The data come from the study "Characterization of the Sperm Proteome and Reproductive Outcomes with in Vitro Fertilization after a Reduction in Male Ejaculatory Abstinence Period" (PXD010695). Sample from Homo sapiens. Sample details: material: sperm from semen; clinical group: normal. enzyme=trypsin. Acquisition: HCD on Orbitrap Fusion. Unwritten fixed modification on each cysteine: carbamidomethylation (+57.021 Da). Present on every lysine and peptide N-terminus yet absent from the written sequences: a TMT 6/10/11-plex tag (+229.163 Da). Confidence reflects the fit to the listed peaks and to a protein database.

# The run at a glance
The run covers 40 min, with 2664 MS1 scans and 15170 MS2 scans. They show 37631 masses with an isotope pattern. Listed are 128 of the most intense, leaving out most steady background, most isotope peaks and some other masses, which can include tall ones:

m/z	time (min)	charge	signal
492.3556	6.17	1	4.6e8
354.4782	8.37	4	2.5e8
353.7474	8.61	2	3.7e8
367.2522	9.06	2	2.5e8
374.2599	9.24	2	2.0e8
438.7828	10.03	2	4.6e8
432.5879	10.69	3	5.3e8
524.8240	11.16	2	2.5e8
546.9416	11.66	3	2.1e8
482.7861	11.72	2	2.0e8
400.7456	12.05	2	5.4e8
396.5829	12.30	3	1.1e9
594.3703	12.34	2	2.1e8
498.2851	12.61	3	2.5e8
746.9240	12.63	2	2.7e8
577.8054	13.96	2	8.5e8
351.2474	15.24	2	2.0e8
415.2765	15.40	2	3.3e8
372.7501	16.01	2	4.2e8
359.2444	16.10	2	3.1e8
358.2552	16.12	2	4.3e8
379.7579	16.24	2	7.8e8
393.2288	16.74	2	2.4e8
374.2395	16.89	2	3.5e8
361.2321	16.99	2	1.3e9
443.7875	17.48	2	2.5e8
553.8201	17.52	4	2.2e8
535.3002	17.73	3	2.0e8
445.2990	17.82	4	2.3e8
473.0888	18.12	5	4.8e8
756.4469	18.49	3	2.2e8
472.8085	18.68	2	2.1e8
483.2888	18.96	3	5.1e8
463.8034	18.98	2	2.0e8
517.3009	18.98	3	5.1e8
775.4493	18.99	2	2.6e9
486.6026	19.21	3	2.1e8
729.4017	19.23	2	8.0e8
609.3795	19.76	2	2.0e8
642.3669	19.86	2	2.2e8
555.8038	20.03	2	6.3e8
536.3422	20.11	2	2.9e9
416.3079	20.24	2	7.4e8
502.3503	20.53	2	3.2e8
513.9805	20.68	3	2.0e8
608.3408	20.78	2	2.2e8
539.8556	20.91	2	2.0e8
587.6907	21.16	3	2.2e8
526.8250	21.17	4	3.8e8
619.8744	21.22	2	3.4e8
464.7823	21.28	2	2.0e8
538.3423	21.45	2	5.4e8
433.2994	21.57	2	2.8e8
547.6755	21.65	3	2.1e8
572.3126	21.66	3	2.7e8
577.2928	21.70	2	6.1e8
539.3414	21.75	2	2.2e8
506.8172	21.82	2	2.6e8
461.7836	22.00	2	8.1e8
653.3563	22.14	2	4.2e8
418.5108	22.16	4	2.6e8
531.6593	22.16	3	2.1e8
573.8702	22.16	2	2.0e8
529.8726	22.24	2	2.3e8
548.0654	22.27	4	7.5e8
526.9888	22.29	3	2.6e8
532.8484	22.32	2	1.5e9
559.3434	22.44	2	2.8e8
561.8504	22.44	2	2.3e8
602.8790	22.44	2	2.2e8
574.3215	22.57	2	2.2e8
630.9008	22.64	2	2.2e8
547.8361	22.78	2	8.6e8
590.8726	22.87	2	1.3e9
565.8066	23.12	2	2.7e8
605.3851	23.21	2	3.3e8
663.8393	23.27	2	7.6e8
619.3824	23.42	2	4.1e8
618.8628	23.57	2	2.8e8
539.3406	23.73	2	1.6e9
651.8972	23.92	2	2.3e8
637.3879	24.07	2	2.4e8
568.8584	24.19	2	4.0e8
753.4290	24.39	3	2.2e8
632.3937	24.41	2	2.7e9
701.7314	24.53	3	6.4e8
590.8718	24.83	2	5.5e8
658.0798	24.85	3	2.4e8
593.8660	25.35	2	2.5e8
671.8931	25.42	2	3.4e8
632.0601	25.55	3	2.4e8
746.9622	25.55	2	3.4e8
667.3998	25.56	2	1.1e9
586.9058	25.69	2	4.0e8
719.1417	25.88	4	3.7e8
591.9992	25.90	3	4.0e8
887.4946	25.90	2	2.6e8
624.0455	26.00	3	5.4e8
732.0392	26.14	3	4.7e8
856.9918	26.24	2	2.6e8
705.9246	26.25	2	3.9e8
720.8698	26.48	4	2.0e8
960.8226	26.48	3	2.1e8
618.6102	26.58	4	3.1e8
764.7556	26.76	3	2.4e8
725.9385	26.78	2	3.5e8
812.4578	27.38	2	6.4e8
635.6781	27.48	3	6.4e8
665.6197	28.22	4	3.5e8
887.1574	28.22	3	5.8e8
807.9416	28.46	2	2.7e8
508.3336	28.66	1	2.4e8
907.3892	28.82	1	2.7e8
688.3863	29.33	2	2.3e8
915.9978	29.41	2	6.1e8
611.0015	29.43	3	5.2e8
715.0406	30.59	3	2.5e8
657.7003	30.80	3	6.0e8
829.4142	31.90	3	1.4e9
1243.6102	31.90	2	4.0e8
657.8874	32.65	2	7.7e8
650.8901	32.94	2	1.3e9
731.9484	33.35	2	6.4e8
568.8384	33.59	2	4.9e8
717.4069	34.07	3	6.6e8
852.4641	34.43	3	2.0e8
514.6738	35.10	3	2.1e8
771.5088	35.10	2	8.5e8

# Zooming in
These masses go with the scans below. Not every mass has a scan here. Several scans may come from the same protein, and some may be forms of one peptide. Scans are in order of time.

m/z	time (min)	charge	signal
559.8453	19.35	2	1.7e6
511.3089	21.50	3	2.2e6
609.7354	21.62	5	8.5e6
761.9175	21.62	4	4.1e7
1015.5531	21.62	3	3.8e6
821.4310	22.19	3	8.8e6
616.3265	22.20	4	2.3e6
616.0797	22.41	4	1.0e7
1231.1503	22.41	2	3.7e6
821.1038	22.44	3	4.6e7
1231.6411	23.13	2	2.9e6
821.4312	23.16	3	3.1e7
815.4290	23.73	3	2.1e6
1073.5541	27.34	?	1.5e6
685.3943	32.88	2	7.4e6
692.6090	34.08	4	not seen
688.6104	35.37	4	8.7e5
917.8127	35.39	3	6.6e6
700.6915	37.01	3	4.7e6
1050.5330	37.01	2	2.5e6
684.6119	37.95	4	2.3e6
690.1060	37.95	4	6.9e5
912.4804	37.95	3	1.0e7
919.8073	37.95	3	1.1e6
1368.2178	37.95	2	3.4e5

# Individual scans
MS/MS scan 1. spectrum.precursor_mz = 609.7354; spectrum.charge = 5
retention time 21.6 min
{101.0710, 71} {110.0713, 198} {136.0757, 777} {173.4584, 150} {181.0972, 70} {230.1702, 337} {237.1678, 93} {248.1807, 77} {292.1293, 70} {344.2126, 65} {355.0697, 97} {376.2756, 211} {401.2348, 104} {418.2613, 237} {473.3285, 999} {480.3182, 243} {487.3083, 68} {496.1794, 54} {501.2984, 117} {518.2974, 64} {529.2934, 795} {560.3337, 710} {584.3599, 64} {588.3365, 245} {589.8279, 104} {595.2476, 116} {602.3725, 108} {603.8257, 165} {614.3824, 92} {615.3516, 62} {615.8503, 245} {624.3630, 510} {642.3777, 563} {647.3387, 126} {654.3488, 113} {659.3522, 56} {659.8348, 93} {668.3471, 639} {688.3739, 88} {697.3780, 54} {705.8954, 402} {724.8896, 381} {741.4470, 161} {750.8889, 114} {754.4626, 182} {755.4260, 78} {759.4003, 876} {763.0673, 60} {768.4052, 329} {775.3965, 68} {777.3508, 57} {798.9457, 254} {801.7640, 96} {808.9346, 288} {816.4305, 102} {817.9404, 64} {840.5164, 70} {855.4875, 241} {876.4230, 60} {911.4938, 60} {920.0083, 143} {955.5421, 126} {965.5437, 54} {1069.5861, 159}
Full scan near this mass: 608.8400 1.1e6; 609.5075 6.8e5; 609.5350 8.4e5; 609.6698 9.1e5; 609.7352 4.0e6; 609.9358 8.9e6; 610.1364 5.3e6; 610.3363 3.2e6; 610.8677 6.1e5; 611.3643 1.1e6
Marked peaks: y1+ +K = 376.2756 | y2+ +P = 473.3285 | y2++ = 237.1678 | y3+ +E = 602.3725 | y4++ +K = 480.3182 | y5++ +C = 560.3337 | y6++ +Q = 624.3630 | y7++ +Y = 705.8954 | y8++ +V = 755.4260 | y9++ +S = 798.9457 | y10++ +I = 855.4875 | y11++ +E = 920.0083 | y13+++ +NH = 697.3780 | y16+++ +VVD = 801.7640 | b1+ +N = 344.2126 | b2+ +G = 401.2348 | b3+ +Q = 529.2934 | b4+ +L = 642.3777 | b5+ +V = 741.4470 | b6+ +V = 840.5164 | b7+ +D = 955.5421 | b8+ +N = 1069.5861 | b9++ +H = 603.8257 | b10++ +E = 668.3471 | b11++ +I = 724.8896 | b12++ +S = 768.4052 | b13++ +V = 817.9404 | y3-H2O+ = 584.3599 | y6-NH3++ = 615.8503 | y11-NH3++ = 911.4938 | b10-NH3++ = 659.8348 | b12-H2O++ = 759.4003 | b13-H2O++ = 808.9346 | a3+ = 501.2984 | a4+ = 614.3824 | int(YQ) = 292.1293 | int(KE) = 487.3083 | int(DNHE) = 496.1794 | int(CK) = 518.2974 | int(CKE) = 647.3387 | int(QCKE) = 775.3965 | imm Q = 101.0710 | imm H = 110.0713 | imm Y = 136.0757 | tag ion = 230.1702
Proposed sequence: NGQLVVDNHEISVYQCKEPK (prob. 0.99)
Protein: Glyceraldehyde-3-phosphate dehydrogenase, testis-specific (GAPDHS, O14556)

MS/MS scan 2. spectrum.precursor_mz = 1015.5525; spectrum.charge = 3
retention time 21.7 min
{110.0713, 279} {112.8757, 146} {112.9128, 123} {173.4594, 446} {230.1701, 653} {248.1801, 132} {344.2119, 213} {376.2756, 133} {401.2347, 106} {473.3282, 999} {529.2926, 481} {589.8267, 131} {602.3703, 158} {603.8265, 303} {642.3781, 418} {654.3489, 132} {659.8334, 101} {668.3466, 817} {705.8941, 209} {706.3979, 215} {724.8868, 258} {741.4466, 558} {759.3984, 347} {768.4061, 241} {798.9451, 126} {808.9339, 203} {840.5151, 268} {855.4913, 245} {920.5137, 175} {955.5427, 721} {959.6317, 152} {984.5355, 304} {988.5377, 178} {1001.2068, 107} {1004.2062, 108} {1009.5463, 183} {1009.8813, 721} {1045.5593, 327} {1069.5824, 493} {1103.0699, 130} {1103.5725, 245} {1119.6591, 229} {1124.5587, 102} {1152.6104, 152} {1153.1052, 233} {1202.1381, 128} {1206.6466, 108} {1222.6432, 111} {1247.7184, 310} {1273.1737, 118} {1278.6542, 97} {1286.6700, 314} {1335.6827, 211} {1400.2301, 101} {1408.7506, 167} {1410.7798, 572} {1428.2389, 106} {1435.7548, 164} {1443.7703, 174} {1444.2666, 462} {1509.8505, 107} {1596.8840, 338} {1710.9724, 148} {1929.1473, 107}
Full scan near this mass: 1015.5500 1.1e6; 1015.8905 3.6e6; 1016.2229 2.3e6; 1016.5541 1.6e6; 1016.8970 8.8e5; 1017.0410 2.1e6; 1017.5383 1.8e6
Same neutral mass as scan 1, at another charge and at about the same time. Shared peaks include that scan's b11++, b12++, y1+, y2+, y3+, y7++, y9++ and y10++.
Marked peaks: y1+ +K = 376.2756 | y2+ +P = 473.3282 | y3+ +E = 602.3703 | y4+ +K = 959.6317 | y5+ +C = 1119.6591 | y6+ +Q = 1247.7184 | y7+ +Y = 1410.7798 | y7++ = 705.8941 | y8+ +V = 1509.8505 | y9+ +S = 1596.8840 | y9++ = 798.9451 | y10++ +I = 855.4913 | y12++ +HE = 988.5377 | y13++ +N = 1045.5593 | y14++ +D = 1103.0699 | y15++ +V = 1152.6104 | y16++ +V = 1202.1381 | b1+ +N = 344.2119 | b2+ +G = 401.2347 | b3+ +Q = 529.2926 | b4+ +L = 642.3781 | b5+ +V = 741.4466 | b6+ +V = 840.5151 | b7+ +D = 955.5427 | b8+ +N = 1069.5824 | b9+ +H = 1206.6466 | b9++ = 603.8265 | b10+ +E = 1335.6827 | b10++ = 668.3466 | b11++ +I = 724.8868 | b12++ +S = 768.4061 | b18++ = 1286.6700 | b10-NH3++ = 659.8334 | b12-H2O++ = 759.3984 | b13-H2O++ = 808.9339 | precursor-H2O+++ = 1009.5463 | precursor-NH3+++ = 1009.8813 | imm H = 110.0713 | tag ion = 230.1701 | y7++ M+1 = 706.3979 | y14++ M+1 = 1103.5725 | y15++ M+1 = 1153.1052
Proposed sequence: NGQLVVDNHEISVYQCKEPK (prob. 0.99)
Protein: Glyceraldehyde-3-phosphate dehydrogenase, testis-specific (GAPDHS, O14556)

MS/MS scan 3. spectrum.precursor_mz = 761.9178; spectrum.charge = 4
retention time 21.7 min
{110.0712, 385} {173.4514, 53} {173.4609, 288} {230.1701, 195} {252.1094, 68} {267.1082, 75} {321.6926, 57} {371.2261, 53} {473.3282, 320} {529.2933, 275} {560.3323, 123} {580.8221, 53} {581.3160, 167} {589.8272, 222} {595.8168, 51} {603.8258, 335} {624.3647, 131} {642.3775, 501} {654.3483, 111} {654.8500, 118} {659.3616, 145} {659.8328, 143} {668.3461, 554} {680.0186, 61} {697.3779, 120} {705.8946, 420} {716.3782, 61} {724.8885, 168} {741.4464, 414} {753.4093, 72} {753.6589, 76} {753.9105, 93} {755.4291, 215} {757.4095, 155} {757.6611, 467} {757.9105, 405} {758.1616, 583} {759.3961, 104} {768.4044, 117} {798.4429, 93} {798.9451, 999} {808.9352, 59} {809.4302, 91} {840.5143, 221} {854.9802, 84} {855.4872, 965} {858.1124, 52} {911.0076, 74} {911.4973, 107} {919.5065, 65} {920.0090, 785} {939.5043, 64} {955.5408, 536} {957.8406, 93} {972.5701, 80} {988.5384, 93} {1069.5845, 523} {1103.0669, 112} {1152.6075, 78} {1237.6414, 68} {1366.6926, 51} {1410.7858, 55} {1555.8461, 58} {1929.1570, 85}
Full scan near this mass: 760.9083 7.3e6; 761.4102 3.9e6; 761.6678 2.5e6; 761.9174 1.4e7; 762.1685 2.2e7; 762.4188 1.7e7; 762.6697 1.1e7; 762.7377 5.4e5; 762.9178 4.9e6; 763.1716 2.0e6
Same neutral mass as scan 1, in a different charge state and at about the same time. Shared peaks include scan 1's y5++, y6++, y7++, y8++, y9++, y10++, y11++ and y13+++.
Marked peaks: y2+ +PK = 473.3282 | y5++ +CKE = 560.3323 | y6++ +Q = 624.3647 | y7+ +Y = 1410.7858 | y7++ = 705.8946 | y8++ +V = 755.4291 | y9++ +S = 798.9451 | y10++ +I = 855.4872 | y11++ +E = 920.0090 | y12++ +H = 988.5384 | y12+++ = 659.3616 | y13+++ +N = 697.3779 | y14++ +D = 1103.0669 | y15++ +V = 1152.6075 | b3+ +NGQ = 529.2933 | b4+ +L = 642.3775 | b5+ +V = 741.4464 | b6+ +V = 840.5143 | b7+ +D = 955.5408 | b8+ +N = 1069.5845 | b9++ +H = 603.8258 | b10++ +E = 668.3461 | b11++ +I = 724.8885 | b12++ +S = 768.4044 | b18+++ = 858.1124 | y11-H2O++ = 911.0076 | y11-NH3++ = 911.4973 | b10-NH3++ = 659.8328 | b11-NH3++ = 716.3782 | b12-H2O++ = 759.3961 | b13-H2O++ = 808.9352 | b13-NH3++ = 809.4302 | precursor-H2O++++ = 757.4095 | precursor-NH3++++ = 757.6611 | int(NH) = 252.1094 | int(HE) = 267.1082 | imm H = 110.0712 | tag ion = 230.1701 | precursor-NH3++++ M+1 = 757.9105 | precursor-NH3++++ M+2 = 758.1616
Proposed sequence: NGQLVVDNHEISVYQCKEPK (prob. 0.99)
Protein: Glyceraldehyde-3-phosphate dehydrogenase, testis-specific (GAPDHS, O14556)

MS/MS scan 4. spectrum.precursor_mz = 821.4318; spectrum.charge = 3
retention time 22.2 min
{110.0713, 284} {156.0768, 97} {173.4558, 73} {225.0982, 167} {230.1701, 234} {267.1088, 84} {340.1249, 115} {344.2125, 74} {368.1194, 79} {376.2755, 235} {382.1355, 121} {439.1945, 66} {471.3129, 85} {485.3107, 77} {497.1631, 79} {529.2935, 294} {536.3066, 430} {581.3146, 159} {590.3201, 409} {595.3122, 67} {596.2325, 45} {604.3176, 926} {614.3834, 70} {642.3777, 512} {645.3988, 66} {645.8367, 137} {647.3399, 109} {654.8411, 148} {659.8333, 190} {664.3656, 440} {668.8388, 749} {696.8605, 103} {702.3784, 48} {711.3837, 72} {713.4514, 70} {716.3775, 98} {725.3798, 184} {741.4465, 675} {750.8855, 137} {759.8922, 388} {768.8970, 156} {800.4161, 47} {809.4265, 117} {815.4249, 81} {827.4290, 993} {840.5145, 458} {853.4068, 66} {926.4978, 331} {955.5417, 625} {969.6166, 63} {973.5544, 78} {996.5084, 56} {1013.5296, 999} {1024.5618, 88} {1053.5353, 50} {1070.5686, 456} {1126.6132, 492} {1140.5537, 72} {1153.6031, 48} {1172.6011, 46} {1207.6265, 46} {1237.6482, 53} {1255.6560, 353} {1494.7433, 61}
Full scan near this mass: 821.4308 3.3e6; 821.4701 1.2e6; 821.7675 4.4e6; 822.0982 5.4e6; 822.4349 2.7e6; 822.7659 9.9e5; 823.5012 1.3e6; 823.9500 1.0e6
Compared with scan 2, the neutral mass is about 582.36 Da lighter. Shared peaks include that scan's b1+, b3+, b4+, b5+, b6+, b7+ and y1+.
Marked peaks: y1+ +K = 376.2755 | y2+ +C = 536.3066 | y3+ +Q = 664.3656 | y4+ +Y = 827.4290 | y5+ +V = 926.4978 | y6+ +S = 1013.5296 | y7+ +I = 1126.6132 | y8+ +E = 1255.6560 | y9++ +H = 696.8605 | b1+ +N = 344.2125 | b3+ +GQ = 529.2935 | b4+ +L = 642.3777 | b5+ +V = 741.4465 | b6+ +V = 840.5145 | b7+ +D = 955.5417 | b8+ +N[+0.9840] = 1070.5686 | b9+ +H = 1207.6265 | b9++ = 604.3176 | b10++ +E = 668.8388 | b11++ +I = 725.3798 | b12++ +S = 768.8970 | y3-NH3+ = 647.3399 | y6-NH3+ = 996.5084 | y8-H2O+ = 1237.6482 | b8-NH3+ = 1053.5353 | b9-H2O++ = 595.3122 | b10-H2O++ = 659.8333 | b11-H2O++ = 716.3775 | b12-H2O++ = 759.8922 | b13-H2O++ = 809.4265 | a4+ = 614.3834 | a5+ = 713.4514 | precursor-H2O+++ = 815.4249 | int(HE) = 267.1088 | int(DN[+0.9840]H) = 368.1194 | int(N[+0.9840]HE) = 382.1355 | int(DN[+0.9840]HE) = 497.1631 | imm H = 110.0713 | tag ion = 230.1701
Proposed sequence: NGQLVVDN[+0.9840]HEISVYQCK (prob. 0.99)
Protein: Glyceraldehyde-3-phosphate dehydrogenase, testis-specific (GAPDHS, O14556)

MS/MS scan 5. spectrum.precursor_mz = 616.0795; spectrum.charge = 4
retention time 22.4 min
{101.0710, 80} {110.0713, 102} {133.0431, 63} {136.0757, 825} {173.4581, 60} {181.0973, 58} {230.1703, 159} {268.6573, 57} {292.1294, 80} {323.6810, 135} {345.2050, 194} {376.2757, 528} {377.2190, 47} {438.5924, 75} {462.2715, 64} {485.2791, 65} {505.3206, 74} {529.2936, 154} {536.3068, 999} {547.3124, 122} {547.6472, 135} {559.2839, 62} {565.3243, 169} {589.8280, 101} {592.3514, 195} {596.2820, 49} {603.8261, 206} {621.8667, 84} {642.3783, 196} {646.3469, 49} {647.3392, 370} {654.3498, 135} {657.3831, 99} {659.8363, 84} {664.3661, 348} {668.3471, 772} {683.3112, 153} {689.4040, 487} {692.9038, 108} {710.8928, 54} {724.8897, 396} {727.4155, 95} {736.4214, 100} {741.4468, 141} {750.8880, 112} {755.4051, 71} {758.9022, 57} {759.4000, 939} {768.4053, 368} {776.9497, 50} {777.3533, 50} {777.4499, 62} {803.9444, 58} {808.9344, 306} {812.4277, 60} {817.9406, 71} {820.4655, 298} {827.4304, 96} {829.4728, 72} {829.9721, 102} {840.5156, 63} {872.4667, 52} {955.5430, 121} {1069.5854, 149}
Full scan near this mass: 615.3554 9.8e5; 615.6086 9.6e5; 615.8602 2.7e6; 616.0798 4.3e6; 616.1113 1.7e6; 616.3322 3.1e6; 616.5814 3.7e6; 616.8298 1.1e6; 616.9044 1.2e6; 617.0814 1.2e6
Against scan 4, the neutral mass is about 0.98 Da lighter. The peaks in common include scan 4's b4+, b5+, b6+, b7+, y1+, y2+, y3+ and y4+. Moved by the same mass, divided by the ion's charge: that scan's b8+ to 1069.5854, b9++ to 603.8261, b10++ to 668.3471, b11++ to 724.8897, b12++ to 768.4053.
Marked peaks: y1+ +K = 376.2757 | y2+ +C = 536.3068 | y2++ = 268.6573 | y3+ +Q = 664.3661 | y4+ +Y = 827.4304 | b3+ +NGQ = 529.2936 | b4+ +L = 642.3783 | b5+ +V = 741.4468 | b6+ +V = 840.5156 | b7+ +D = 955.5430 | b8+ +N = 1069.5854 | b9++ +H = 603.8261 | b10++ +E = 668.3471 | b11++ +I = 724.8897 | b12++ +S = 768.4053 | b13++ +V = 817.9406 | y3-NH3+ = 647.3392 | b10-NH3++ = 659.8363 | b12-H2O++ = 759.4000 | b13-H2O++ = 808.9344 | int(YQ) = 292.1294 | imm Q = 101.0710 | imm H = 110.0713 | imm C(cam) = 133.0431 | imm Y = 136.0757 | tag ion = 230.1703
Proposed sequence: NGQLVVDNHEISVYQCK (prob. 0.99)
Protein: Glyceraldehyde-3-phosphate dehydrogenase, testis-specific (GAPDHS, O14556)

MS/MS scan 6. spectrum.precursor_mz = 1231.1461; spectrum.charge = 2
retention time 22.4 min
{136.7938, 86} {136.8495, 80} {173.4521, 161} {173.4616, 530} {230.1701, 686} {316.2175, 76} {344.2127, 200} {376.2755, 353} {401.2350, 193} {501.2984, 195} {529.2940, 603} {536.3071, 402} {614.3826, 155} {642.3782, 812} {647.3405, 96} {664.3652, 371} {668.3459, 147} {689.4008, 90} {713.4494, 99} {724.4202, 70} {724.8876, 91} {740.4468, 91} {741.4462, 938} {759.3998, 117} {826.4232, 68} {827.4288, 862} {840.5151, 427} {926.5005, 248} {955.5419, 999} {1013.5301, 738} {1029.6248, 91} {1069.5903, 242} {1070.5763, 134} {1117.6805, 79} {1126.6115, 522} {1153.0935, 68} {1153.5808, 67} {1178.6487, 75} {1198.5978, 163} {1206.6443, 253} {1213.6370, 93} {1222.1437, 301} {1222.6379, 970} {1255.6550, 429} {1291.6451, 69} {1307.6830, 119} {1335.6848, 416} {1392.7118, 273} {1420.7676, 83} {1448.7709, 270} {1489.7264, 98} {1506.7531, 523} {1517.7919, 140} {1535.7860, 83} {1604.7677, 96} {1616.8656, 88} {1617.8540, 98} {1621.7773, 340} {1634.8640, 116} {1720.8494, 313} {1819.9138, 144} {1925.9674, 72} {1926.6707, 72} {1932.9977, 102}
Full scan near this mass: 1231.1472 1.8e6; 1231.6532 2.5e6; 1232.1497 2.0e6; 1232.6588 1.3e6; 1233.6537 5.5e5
The same neutral mass as scan 5, at another charge and at about the same time. Shared peaks include scan 5's b7+, b8+, b10++, b11++, y1+, y2+, y3+ and y4+.
Marked peaks: y1+ +K = 376.2755 | y2+ +C = 536.3071 | y3+ +Q = 664.3652 | y4+ +Y = 827.4288 | y5+ +V = 926.5005 | y6+ +S = 1013.5301 | y7+ +I = 1126.6115 | y8+ +E = 1255.6550 | y9+ +H = 1392.7118 | y10+ +N = 1506.7531 | y11+ +D = 1621.7773 | y12+ +V = 1720.8494 | y13+ +V = 1819.9138 | y14+ +L = 1932.9977 | b1+ +N = 344.2127 | b2+ +G = 401.2350 | b3+ +Q = 529.2940 | b4+ +L = 642.3782 | b5+ +V = 741.4462 | b6+ +V = 840.5151 | b7+ +D = 955.5419 | b8+ +N = 1069.5903 | b9+ +H = 1206.6443 | b10+ +E = 1335.6848 | b10++ = 668.3459 | b11+ +I = 1448.7709 | b11++ = 724.8876 | b12+ +S = 1535.7860 | b13+ +V = 1634.8640 | y3-NH3+ = 647.3405 | y10-NH3+ = 1489.7264 | y11-NH3+ = 1604.7677 | b5-NH3+ = 724.4202 | b12-H2O+ = 1517.7919 | b12-H2O++ = 759.3998 | b13-H2O+ = 1616.8656 | b13-NH3+ = 1617.8540 | a1+ = 316.2175 | a3+ = 501.2984 | a4+ = 614.3826 | a5+ = 713.4494 | a9+ = 1178.6487 | a10+ = 1307.6830 | a11+ = 1420.7676 | precursor-H2O++ = 1222.1437 | precursor-NH3++ = 1222.6379 | tag ion = 230.1701
Proposed sequence: NGQLVVDNHEISVYQCK (prob. 0.99)
Protein: Glyceraldehyde-3-phosphate dehydrogenase, testis-specific (GAPDHS, O14556)

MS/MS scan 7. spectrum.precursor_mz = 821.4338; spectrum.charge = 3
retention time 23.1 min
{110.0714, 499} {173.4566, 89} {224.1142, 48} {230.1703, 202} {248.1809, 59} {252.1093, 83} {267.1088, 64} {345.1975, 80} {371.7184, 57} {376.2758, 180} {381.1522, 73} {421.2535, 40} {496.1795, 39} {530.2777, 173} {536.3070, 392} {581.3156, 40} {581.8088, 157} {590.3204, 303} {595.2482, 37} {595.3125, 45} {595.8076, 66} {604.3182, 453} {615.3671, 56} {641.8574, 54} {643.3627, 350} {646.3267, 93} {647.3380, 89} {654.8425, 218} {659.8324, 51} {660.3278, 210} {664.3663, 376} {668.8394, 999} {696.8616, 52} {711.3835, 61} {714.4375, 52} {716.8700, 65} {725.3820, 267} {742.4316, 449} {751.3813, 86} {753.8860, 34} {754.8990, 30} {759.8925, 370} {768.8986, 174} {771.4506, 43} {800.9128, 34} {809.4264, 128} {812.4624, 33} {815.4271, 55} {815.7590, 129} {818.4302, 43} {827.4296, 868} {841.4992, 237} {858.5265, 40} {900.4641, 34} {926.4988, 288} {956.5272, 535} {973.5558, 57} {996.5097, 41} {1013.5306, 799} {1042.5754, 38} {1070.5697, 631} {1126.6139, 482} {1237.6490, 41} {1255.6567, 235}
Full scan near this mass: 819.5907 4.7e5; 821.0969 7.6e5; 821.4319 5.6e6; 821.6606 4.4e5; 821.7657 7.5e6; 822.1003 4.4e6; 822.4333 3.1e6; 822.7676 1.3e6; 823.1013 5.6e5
The same precursor as scan 4. A modification may sit on another residue here, which would move the fragments between the two sites. Recurring here: that scan's y2+, y3+, y4+, y5+, y6+, y7+, y8+ and y9++.
Marked peaks: y1+ +K = 376.2758 | y2+ +C = 536.3070 | y3+ +Q = 664.3663 | y4+ +Y = 827.4296 | y5+ +V = 926.4988 | y6+ +S = 1013.5306 | y7+ +I = 1126.6139 | y8+ +E = 1255.6567 | y9++ +H = 696.8616 | y10++ +N = 753.8860 | b1+ +N[+0.9840] = 345.1975 | b3+ +GQ = 530.2777 | b4+ +L = 643.3627 | b5+ +V = 742.4316 | b6+ +V = 841.4992 | b7+ +D = 956.5272 | b8+ +N = 1070.5697 | b9++ +H = 604.3182 | b10++ +E = 668.8394 | b11++ +I = 725.3820 | b12++ +S = 768.8986 | b13++ +V = 818.4302 | y3-NH3+ = 647.3380 | y6-NH3+ = 996.5097 | y8-H2O+ = 1237.6490 | b9-H2O++ = 595.3125 | b9-NH3++ = 595.8076 | b10-H2O++ = 659.8324 | b10-NH3++ = 660.3278 | b11-NH3++ = 716.8700 | b12-H2O++ = 759.8925 | b13-H2O++ = 809.4264 | a4+ = 615.3671 | a5+ = 714.4375 | a8+ = 1042.5754 | precursor-H2O+++ = 815.4271 | precursor-NH3+++ = 815.7590 | int(NH-CO) = 224.1142 | int(NH) = 252.1093 | int(HE) = 267.1088 | int(NHE) = 381.1522 | int(DNHE) = 496.1795 | imm H = 110.0714 | tag ion = 230.1703
Proposed sequence: N[+0.9840]GQLVVDNHEISVYQCK (prob. 0.99)
Protein: Glyceraldehyde-3-phosphate dehydrogenase, testis-specific (GAPDHS, O14556)

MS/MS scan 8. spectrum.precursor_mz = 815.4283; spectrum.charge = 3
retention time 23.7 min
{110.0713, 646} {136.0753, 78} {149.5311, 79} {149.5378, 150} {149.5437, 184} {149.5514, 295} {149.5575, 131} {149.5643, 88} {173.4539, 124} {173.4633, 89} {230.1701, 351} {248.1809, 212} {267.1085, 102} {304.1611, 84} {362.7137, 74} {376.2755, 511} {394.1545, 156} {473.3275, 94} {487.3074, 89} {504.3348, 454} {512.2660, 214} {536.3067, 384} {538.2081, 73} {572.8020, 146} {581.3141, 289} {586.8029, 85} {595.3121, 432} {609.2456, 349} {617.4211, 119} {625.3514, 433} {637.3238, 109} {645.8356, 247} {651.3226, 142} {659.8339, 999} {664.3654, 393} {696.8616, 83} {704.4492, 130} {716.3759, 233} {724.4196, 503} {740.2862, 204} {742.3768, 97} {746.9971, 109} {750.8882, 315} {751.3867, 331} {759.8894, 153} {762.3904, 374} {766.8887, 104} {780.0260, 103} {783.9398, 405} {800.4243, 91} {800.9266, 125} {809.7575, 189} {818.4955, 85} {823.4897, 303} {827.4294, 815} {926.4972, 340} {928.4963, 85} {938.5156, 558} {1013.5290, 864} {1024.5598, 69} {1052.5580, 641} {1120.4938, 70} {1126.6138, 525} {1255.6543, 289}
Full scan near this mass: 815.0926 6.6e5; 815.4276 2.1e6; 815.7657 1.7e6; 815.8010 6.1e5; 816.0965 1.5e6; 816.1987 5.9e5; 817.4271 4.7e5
Marked peaks: y1+ +K = 376.2755 | y2+ +C = 536.3067 | y3+ +Q = 664.3654 | y4+ +Y = 827.4294 | y5+ +V = 926.4972 | y6+ +S = 1013.5290 | y7+ +I = 1126.6138 | y8+ +E = 1255.6543 | y9++ +H = 696.8616 | b3+ +N[-17.0265]GQ = 512.2660 | b4+ +L = 625.3514 | b5+ +V = 724.4196 | b6+ +V = 823.4897 | b7+ +D = 938.5156 | b8+ +N = 1052.5580 | b9++ +H = 595.3121 | b10++ +E = 659.8339 | b11++ +I = 716.3759 | b12++ +S = 759.8894 | b9-NH3++ = 586.8029 | b10-NH3++ = 651.3226 | b12-H2O++ = 750.8882 | b13-H2O++ = 800.4243 | a8+ = 1024.5598 | precursor-NH3+++ = 809.7575 | int(HE) = 267.1085 | imm H = 110.0713 | imm Y = 136.0753 | tag ion = 230.1701 | b12-H2O++ M+1 = 751.3867 | b13-H2O++ M+1 = 800.9266
Proposed sequence: N[-17.0265]GQLVVDNHEISVYQCK (prob. 0.45) or NGQ[-17.0265]LVVDNHEISVYQCK (prob. 0.25) or something else (prob. 0.30)
The site of the modification is ambiguous.
Protein: Glyceraldehyde-3-phosphate dehydrogenase, testis-specific (GAPDHS, O14556), if the peptide is right

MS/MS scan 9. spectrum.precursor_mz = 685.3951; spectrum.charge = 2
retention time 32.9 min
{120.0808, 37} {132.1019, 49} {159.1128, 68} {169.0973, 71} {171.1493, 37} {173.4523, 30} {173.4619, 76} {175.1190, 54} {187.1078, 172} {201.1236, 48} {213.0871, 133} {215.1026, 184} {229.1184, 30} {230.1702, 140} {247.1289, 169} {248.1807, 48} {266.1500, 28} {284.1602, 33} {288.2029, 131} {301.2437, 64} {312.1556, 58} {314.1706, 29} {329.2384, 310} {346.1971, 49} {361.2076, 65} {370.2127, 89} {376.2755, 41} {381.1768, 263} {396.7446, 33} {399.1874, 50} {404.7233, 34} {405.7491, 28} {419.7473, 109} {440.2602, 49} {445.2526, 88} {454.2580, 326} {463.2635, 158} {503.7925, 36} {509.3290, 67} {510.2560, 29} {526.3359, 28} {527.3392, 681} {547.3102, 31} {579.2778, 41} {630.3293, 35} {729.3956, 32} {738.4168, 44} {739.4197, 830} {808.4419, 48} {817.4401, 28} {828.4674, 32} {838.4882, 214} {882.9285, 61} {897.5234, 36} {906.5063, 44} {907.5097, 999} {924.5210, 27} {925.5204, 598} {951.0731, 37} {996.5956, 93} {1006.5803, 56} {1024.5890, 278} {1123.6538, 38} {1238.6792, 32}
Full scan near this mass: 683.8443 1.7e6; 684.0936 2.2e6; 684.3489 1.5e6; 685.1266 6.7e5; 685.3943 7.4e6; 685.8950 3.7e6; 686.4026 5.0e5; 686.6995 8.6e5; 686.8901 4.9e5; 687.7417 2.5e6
Marked peaks: y1+ +L = 132.1019 | y2+ +D = 247.1289 | y3+ +V = 346.1971 | b1+ +V = 329.2384 | b3+ +PT = 527.3392 | b5+ +PD = 739.4197 | b6+ +V = 838.4882 | b7+ +S = 925.5204 | b8+ +V = 1024.5890 | b9+ +V = 1123.6538 | b10+ +D = 1238.6792 | y2-H2O+ = 229.1184 | b3-H2O+ = 509.3290 | b7-H2O+ = 907.5097 | b8-H2O+ = 1006.5803 | a1+ = 301.2437 | a7+ = 897.5234 | a8+ = 996.5956 | int(VS-CO) = 159.1128 | int(VS-H2O) = 169.0973 | int(VS) = 187.1078 | int(PD) = 213.0871 | int(DV) = 215.1026 | int(PDV) = 312.1556 | int(VVD) = 314.1706 | int(PDVS) = 399.1874 | int(PTPDV) = 510.2560 | tag ion = 230.1702
Proposed sequence: VPTPDVSVVDL (prob. 0.99)
Protein: Glyceraldehyde-3-phosphate dehydrogenase, testis-specific (GAPDHS, O14556)

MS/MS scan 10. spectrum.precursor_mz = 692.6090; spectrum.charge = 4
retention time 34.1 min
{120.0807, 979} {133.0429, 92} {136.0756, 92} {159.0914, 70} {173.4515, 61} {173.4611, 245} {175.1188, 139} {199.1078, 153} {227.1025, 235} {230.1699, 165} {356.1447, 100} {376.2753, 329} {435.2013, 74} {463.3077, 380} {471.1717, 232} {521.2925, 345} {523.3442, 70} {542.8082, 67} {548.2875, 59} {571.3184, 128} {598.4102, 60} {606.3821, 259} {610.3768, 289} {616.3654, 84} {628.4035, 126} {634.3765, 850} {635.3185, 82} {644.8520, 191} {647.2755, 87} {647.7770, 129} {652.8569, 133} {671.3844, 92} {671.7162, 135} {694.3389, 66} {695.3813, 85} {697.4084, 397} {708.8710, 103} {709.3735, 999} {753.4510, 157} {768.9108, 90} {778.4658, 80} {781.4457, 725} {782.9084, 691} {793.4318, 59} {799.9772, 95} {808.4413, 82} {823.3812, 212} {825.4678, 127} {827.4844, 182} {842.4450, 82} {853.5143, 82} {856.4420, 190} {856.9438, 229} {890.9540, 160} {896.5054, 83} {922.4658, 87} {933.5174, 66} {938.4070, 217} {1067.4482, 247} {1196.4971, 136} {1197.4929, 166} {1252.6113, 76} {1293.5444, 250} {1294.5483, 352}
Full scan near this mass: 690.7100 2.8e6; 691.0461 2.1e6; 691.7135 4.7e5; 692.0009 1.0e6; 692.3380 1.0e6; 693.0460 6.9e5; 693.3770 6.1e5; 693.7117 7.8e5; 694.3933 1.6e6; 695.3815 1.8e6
Marked peaks: y1+ +K = 376.2753 | y2+ +F = 523.3442 | b4+ = 598.4102 | b6+ +ND = 827.4844 | y3-CH4SO+ = 606.3821 | imm F = 120.0807 | imm Y = 136.0756 | tag ion = 230.1699
Proposed sequence: VVAVNDPFIDPEYM[+15.9949]VYM[+15.9949]FK (prob. 0.60) or something else (prob. 0.40)
Protein: Glyceraldehyde-3-phosphate dehydrogenase, testis-specific (GAPDHS, O14556), if the peptide is right

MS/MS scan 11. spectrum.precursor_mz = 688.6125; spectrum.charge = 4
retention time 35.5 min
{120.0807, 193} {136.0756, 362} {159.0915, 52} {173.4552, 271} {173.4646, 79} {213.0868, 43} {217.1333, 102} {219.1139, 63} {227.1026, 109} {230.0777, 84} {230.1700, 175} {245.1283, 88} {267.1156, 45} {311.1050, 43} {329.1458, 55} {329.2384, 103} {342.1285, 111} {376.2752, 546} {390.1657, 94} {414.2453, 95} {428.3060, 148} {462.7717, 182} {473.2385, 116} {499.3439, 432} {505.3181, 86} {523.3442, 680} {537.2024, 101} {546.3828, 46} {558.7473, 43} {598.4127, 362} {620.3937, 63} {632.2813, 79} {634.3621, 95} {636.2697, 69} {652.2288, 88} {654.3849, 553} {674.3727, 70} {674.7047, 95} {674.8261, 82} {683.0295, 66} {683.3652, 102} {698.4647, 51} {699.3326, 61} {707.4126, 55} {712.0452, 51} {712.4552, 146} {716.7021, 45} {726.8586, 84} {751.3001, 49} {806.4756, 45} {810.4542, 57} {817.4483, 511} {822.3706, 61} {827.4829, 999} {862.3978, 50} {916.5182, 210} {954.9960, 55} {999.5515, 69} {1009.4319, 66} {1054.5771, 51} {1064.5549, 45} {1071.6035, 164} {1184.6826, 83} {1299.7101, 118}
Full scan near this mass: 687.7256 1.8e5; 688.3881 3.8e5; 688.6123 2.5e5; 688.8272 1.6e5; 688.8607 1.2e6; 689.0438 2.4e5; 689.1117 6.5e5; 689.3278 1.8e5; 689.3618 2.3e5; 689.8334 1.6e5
Marked peaks: y1+ +K = 376.2752 | y2+ +F = 523.3442 | y3+ +M = 654.3849 | y4+ +Y = 817.4483 | y5+ +V = 916.5182 | y9++ = 726.8586 | b1+ +V = 329.2384 | b2+ +V = 428.3060 | b3+ +A = 499.3439 | b4+ +V = 598.4127 | b5+ +N = 712.4552 | b6+ +D = 827.4829 | b8+ +PF = 1071.6035 | b9+ +I = 1184.6826 | b10+ +D = 1299.7101 | y6-CH4SO+ = 999.5515 | b6-NH3+ = 810.4542 | b8-NH3+ = 1054.5771 | int(DP) = 213.0868 | int(PF-CO) = 217.1333 | int(PE) = 227.1026 | int(ND) = 230.0777 | int(PF) = 245.1283 | int(YM[+15.9949]) = 311.1050 | int(VND) = 329.1458 | int(DPE) = 342.1285 | int(PEY) = 390.1657 | int(DPFI) = 473.2385 | int(PEYM[+15.9949]) = 537.2024 | int(PEYM[+15.9949]V) = 636.2697 | int(PFIDPE) = 699.3326 | imm F = 120.0807 | imm Y = 136.0756 | tag ion = 230.1700
Proposed sequence: VVAVNDPFIDPEYM[+15.9949]VYMFK (prob. 0.99)
Protein: Glyceraldehyde-3-phosphate dehydrogenase, testis-specific (GAPDHS, O14556)

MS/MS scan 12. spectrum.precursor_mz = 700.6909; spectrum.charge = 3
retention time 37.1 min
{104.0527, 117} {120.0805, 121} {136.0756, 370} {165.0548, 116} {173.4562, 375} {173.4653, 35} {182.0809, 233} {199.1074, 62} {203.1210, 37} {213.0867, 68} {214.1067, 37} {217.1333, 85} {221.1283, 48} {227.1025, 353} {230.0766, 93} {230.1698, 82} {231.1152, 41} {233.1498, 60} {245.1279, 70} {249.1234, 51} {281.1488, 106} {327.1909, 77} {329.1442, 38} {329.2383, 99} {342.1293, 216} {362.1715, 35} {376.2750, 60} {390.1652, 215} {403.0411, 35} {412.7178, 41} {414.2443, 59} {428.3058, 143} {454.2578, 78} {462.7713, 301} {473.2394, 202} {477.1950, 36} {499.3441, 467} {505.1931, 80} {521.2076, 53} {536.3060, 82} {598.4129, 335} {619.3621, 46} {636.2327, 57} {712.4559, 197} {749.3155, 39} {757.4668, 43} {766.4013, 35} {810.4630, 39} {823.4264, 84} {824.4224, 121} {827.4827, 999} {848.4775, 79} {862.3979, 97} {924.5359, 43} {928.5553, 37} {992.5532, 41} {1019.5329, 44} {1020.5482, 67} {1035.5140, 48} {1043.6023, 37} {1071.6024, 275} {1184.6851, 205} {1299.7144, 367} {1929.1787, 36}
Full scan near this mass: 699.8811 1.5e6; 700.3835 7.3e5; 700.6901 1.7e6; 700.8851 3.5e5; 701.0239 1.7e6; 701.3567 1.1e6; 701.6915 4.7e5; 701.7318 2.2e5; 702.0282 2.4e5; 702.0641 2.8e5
Compared with scan 11, this peptide measures about 651.37 Da lighter. Recurring here: scan 11's b2+, b3+, b4+, b5+, b6+, b8+, b9+ and b10+.
Marked peaks: y1+ +Y = 182.0809 | y2+ +V = 281.1488 | b1+ +V = 329.2383 | b2+ +V = 428.3058 | b3+ +A = 499.3441 | b4+ +V = 598.4129 | b5+ +N = 712.4559 | b6+ +D = 827.4827 | b7+ +P = 924.5359 | b8+ +F = 1071.6024 | b9+ +I = 1184.6851 | b10+ +D = 1299.7144 | b6-NH3+ = 810.4630 | a8+ = 1043.6023 | int(PE-CO) = 199.1074 | int(MV-CO) = 203.1210 | int(DP) = 213.0867 | int(PF-CO) = 217.1333 | int(PE) = 227.1025 | int(ND) = 230.0766 | int(MV) = 231.1152 | int(PF) = 245.1279 | int(VND) = 329.1442 | int(DPE) = 342.1293 | int(PEY) = 390.1652 | int(DPFI) = 473.2394 | int(DPEY) = 505.1931 | int(PEYM) = 521.2076 | imm M = 104.0527 | imm F = 120.0805 | imm Y = 136.0756 | tag ion = 230.1698
Proposed sequence: VVAVNDPFIDPEYMVY (prob. 0.99)
Protein: Glyceraldehyde-3-phosphate dehydrogenase, testis-specific (GAPDHS, O14556)

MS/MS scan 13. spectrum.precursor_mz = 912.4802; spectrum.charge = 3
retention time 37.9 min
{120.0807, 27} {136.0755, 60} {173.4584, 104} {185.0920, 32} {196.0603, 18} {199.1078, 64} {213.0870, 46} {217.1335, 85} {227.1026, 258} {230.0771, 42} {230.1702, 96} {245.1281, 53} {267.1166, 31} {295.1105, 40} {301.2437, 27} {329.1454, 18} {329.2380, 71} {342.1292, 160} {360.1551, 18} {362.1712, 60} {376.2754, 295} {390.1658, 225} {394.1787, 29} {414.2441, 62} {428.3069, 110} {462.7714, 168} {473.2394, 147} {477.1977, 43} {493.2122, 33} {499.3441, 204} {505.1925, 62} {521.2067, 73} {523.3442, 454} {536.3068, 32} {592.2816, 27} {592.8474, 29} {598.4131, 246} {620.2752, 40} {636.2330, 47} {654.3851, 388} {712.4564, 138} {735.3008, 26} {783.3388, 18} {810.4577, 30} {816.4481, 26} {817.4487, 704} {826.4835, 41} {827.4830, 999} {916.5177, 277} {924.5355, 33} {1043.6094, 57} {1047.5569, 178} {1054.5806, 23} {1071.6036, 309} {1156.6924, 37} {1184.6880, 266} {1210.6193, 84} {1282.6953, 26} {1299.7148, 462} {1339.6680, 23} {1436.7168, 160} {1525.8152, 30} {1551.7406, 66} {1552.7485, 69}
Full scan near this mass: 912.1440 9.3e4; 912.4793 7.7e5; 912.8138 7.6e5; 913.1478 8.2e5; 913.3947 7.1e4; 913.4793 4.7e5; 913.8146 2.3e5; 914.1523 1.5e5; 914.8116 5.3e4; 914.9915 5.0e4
Compared with scan 11, the neutral mass is about 16.00 Da lighter. The peaks in common include scan 11's b8+, b9+, b10+, y1+, y2+, y3+, y4+ and y5+.
Marked peaks: y1+ +K = 376.2754 | y2+ +F = 523.3442 | y3+ +M = 654.3851 | y4+ +Y = 817.4487 | y5+ +V = 916.5177 | y6+ +M = 1047.5569 | y7+ +Y = 1210.6193 | y8+ +E = 1339.6680 | y9+ +P = 1436.7168 | y10+ +D = 1551.7406 | b1+ +V = 329.2380 | b2+ +V = 428.3069 | b3+ +A = 499.3441 | b4+ +V = 598.4131 | b5+ +N = 712.4564 | b6+ +D = 827.4830 | b7+ +P = 924.5355 | b8+ +F = 1071.6036 | b9+ +I = 1184.6880 | b10+ +D = 1299.7148 | b12+ +PE = 1525.8152 | b6-NH3+ = 810.4577 | b8-NH3+ = 1054.5806 | b10-NH3+ = 1282.6953 | a1+ = 301.2437 | a8+ = 1043.6094 | a9+ = 1156.6924 | int(DP-CO) = 185.0920 | int(PE-CO) = 199.1078 | int(DP) = 213.0870 | int(PF-CO) = 217.1335 | int(PE) = 227.1026 | int(ND) = 230.0771 | int(PF) = 245.1281 | int(YM-CO) = 267.1166 | int(YM) = 295.1105 | int(VND) = 329.1454 | int(DPE) = 342.1292 | int(DPF) = 360.1551 | int(PEY) = 390.1658 | int(YMV) = 394.1787 | int(DPFI) = 473.2394 | int(DPEY) = 505.1925 | int(PEYM) = 521.2067 | int(PEYMV) = 620.2752 | int(PEYMVY) = 783.3388 | imm F = 120.0807 | imm Y = 136.0755 | tag ion = 230.1702 | y10+ M+1 = 1552.7485
Proposed sequence: VVAVNDPFIDPEYMVYMFK (prob. 0.99)
Protein: Glyceraldehyde-3-phosphate dehydrogenase, testis-specific (GAPDHS, O14556)

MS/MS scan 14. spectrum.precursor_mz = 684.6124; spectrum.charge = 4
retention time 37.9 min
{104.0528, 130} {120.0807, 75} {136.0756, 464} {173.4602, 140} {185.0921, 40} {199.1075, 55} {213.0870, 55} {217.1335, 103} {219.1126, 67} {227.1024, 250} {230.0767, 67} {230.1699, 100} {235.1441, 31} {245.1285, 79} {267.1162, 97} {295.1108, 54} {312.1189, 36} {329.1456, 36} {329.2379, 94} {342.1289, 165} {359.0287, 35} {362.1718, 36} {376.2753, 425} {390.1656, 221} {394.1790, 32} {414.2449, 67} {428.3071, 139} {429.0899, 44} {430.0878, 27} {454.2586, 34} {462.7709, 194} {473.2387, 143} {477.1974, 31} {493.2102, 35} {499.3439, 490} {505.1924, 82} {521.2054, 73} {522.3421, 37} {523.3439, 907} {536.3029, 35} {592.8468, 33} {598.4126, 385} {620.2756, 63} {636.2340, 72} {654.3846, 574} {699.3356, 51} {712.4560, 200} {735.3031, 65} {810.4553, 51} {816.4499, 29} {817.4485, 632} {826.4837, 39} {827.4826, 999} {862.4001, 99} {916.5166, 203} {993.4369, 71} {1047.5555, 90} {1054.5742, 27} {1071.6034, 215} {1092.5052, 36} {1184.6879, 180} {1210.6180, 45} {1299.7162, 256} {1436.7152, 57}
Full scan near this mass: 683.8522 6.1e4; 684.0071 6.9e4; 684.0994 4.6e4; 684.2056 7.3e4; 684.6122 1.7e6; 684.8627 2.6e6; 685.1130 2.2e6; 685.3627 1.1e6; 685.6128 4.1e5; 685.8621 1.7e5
Same neutral mass as scan 13, in a different charge state and at about the same time. Recurring here: scan 13's y1+, y2+, y3+, y4+, y5+, y6+, y7+ and y9+.
Marked peaks: y1+ +K = 376.2753 | y2+ +F = 523.3439 | y3+ +M = 654.3846 | y4+ +Y = 817.4485 | y5+ +V = 916.5166 | y6+ +M = 1047.5555 | y7+ +Y = 1210.6180 | y9+ +PE = 1436.7152 | b1+ +V = 329.2379 | b2+ +V = 428.3071 | b3+ +A = 499.3439 | b4+ +V = 598.4126 | b5+ +N = 712.4560 | b6+ +D = 827.4826 | b8+ +PF = 1071.6034 | b9+ +I = 1184.6879 | b10+ +D = 1299.7162 | b6-NH3+ = 810.4553 | b8-NH3+ = 1054.5742 | int(DP-CO) = 185.0921 | int(PE-CO) = 199.1075 | int(DP) = 213.0870 | int(PF-CO) = 217.1335 | int(PE) = 227.1024 | int(ND) = 230.0767 | int(PF) = 245.1285 | int(YM-CO) = 267.1162 | int(YM) = 295.1108 | int(VND) = 329.1456 | int(DPE) = 342.1289 | int(PEY) = 390.1656 | int(YMV) = 394.1790 | int(DPFI) = 473.2387 | int(DPEY) = 505.1924 | int(PEYM) = 521.2054 | int(PEYMV) = 620.2756 | int(PFIDPE) = 699.3356 | imm M = 104.0528 | imm F = 120.0807 | imm Y = 136.0756 | tag ion = 230.1699
Proposed sequence: VVAVNDPFIDPEYMVYMFK (prob. 0.99)
Protein: Glyceraldehyde-3-phosphate dehydrogenase, testis-specific (GAPDHS, O14556)

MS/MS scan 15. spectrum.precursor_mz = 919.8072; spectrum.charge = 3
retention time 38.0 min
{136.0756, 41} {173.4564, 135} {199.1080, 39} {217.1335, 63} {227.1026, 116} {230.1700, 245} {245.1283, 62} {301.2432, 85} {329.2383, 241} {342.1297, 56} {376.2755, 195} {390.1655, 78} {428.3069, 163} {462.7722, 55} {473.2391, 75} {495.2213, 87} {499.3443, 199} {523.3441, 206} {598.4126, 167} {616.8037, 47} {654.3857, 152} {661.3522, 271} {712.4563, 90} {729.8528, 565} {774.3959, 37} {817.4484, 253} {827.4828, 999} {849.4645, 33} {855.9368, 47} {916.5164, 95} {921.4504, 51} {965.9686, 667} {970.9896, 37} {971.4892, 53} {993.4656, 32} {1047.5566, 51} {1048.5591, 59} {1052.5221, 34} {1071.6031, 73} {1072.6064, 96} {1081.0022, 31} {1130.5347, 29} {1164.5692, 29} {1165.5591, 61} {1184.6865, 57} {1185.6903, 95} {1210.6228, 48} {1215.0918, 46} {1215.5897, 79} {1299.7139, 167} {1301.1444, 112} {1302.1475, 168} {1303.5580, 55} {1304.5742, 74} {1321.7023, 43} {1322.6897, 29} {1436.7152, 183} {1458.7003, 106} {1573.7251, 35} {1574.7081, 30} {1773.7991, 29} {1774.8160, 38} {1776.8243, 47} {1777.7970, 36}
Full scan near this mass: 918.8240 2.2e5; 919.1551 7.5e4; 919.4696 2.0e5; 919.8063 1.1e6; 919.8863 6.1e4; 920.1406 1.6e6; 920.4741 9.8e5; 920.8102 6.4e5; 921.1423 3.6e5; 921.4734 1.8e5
Against scan 14, this peptide measures about 21.98 Da heavier. Shared peaks include scan 14's b10+, y1+, y2+, y3+, y4+, y5+, y6+ and y7+. Shifted by that mass: that scan's y9+ to 1458.7003.
Marked peaks: y1+ +K = 376.2755 | y2+ +F = 523.3441 | y3+ +M = 654.3857 | y4+ +Y = 817.4484 | y5+ +V = 916.5164 | y6+ +M = 1047.5566 | y7+ +Y = 1210.6228 | y9+ +PE[+21.9819] = 1458.7003 | y9++ = 729.8528 | y10+ +D = 1573.7251 | y13++ +PFI = 965.9686 | y17++ = 1165.5591 | y18++ +V = 1215.0918 | b1+ +V = 329.2383 | b2+ +V = 428.3069 | b3+ +A = 499.3443 | b4+ +V = 598.4126 | b5+ +N = 712.4563 | b6+ +D = 827.4828 | b8+ +PF = 1071.6031 | b9+ +I = 1184.6865 | b10+ +D = 1299.7139 | a1+ = 301.2432 | int(PF-CO) = 217.1335 | int(PF) = 245.1283 | int(DPFI) = 473.2391 | imm Y = 136.0756 | tag ion = 230.1700 | y6+ M+1 = 1048.5591 | b8+ M+1 = 1072.6064 | y18++ M+1 = 1215.5897
Proposed sequence: VVAVNDPFIDPEYMVYMFK plus a sodium ion in place of a proton (+21.982 Da), site not determined (prob. 0.90)
Protein: Glyceraldehyde-3-phosphate dehydrogenase, testis-specific (GAPDHS, O14556)

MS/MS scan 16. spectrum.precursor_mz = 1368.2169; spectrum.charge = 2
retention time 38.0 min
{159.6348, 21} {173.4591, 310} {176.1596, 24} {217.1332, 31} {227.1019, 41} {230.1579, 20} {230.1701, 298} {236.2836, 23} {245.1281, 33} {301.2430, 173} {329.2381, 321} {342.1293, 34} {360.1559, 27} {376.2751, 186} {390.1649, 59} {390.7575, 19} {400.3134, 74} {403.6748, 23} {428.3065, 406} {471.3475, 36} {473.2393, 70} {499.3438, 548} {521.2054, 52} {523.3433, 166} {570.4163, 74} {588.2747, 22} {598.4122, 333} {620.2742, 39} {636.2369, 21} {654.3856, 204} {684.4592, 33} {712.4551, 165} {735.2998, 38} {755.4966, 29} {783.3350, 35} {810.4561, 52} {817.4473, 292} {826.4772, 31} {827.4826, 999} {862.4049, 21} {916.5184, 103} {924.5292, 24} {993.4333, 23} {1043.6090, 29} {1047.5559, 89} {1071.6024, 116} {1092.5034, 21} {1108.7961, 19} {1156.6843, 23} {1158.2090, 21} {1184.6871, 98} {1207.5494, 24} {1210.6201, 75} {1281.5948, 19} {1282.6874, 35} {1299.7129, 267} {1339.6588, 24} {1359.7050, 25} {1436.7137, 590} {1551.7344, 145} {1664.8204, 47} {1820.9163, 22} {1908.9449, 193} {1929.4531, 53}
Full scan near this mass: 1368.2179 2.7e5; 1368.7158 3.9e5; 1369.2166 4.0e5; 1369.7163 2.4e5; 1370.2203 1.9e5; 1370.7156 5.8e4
The same neutral mass as scan 13, in a different charge state and at about the same time. Shared peaks include scan 13's y3+, y4+, y5+, y6+, y7+, y8+, y9+ and y10+.
Marked peaks: y1+ +K = 376.2751 | y2+ +F = 523.3433 | y3+ +M = 654.3856 | y4+ +Y = 817.4473 | y5+ +V = 916.5184 | y6+ +M = 1047.5559 | y7+ +Y = 1210.6201 | y8+ +E = 1339.6588 | y9+ +P = 1436.7137 | y10+ +D = 1551.7344 | y11+ +I = 1664.8204 | y13+ +PF = 1908.9449 | b1+ +V = 329.2381 | b2+ +V = 428.3065 | b3+ +A = 499.3438 | b4+ +V = 598.4122 | b5+ +N = 712.4551 | b6+ +D = 827.4826 | b7+ +P = 924.5292 | b8+ +F = 1071.6024 | b9+ +I = 1184.6871 | b10+ +D = 1299.7129 | b6-NH3+ = 810.4561 | b10-NH3+ = 1282.6874 | a1+ = 301.2430 | a2+ = 400.3134 | a3+ = 471.3475 | a4+ = 570.4163 | a5+ = 684.4592 | a8+ = 1043.6090 | a9+ = 1156.6843 | precursor-NH3++ = 1359.7050 | int(PF-CO) = 217.1332 | int(PE) = 227.1019 | int(PF) = 245.1281 | int(DPE) = 342.1293 | int(DPF) = 360.1559 | int(PEY) = 390.1649 | int(DPFI) = 473.2393 | int(PEYM) = 521.2054 | int(PEYMV) = 620.2742 | int(PEYMVY) = 783.3350 | tag ion = 230.1701
Proposed sequence: VVAVNDPFIDPEYMVYMFK (prob. 0.99)
Protein: Glyceraldehyde-3-phosphate dehydrogenase, testis-specific (GAPDHS, O14556)

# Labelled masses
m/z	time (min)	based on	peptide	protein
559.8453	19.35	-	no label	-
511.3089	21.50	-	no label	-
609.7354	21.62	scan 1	NGQLVVDNHEISVYQCKEPK	GAPDHS
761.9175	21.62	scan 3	NGQLVVDNHEISVYQCKEPK	GAPDHS
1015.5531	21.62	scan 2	NGQLVVDNHEISVYQCKEPK	GAPDHS
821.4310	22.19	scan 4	NGQLVVDN[+0.9840]HEISVYQCK	GAPDHS
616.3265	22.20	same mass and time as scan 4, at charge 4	NGQLVVDN[+0.9840]HEISVYQCK	GAPDHS
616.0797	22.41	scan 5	NGQLVVDNHEISVYQCK	GAPDHS
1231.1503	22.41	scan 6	NGQLVVDNHEISVYQCK	GAPDHS
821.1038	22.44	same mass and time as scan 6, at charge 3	NGQLVVDNHEISVYQCK	GAPDHS
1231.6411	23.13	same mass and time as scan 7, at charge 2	N[+0.9840]GQLVVDNHEISVYQCK	GAPDHS
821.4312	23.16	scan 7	N[+0.9840]GQLVVDNHEISVYQCK	GAPDHS
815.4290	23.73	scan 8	N[-17.0265]GQLVVDNHEISVYQCK (only a guess)	GAPDHS, if the peptide is right
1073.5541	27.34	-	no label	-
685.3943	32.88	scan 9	VPTPDVSVVDL	GAPDHS
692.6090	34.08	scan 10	VVAVNDPFIDPEYM[+15.9949]VYM[+15.9949]FK (uncertain)	GAPDHS, if the peptide is right
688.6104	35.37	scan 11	VVAVNDPFIDPEYM[+15.9949]VYMFK	GAPDHS
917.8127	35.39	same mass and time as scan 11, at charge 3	VVAVNDPFIDPEYM[+15.9949]VYMFK	GAPDHS
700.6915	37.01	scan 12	VVAVNDPFIDPEYMVY	GAPDHS
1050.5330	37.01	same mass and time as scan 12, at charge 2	VVAVNDPFIDPEYMVY	GAPDHS
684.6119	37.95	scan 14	VVAVNDPFIDPEYMVYMFK	GAPDHS
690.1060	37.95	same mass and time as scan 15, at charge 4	VVAVNDPFIDPEYMVYMFK plus a sodium ion in place of a proton (+21.982 Da), site not determined	GAPDHS
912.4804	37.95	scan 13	VVAVNDPFIDPEYMVYMFK	GAPDHS
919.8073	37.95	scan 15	VVAVNDPFIDPEYMVYMFK + a sodium ion in place of a proton (+21.982 Da) (site open)	GAPDHS
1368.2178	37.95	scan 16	VVAVNDPFIDPEYMVYMFK	GAPDHS

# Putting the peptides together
- Scans 1, 2, 3, 4, 5, 6, 7, 9, 11, 12, 13, 14, 15 and 16: 5 peptides of Glyceraldehyde-3-phosphate dehydrogenase, testis-specific (GAPDHS, O14556). These scans cover residues 101-119, 135-154 and 307-317 of its 408 residues. Scans 8 and 10 may belong here too.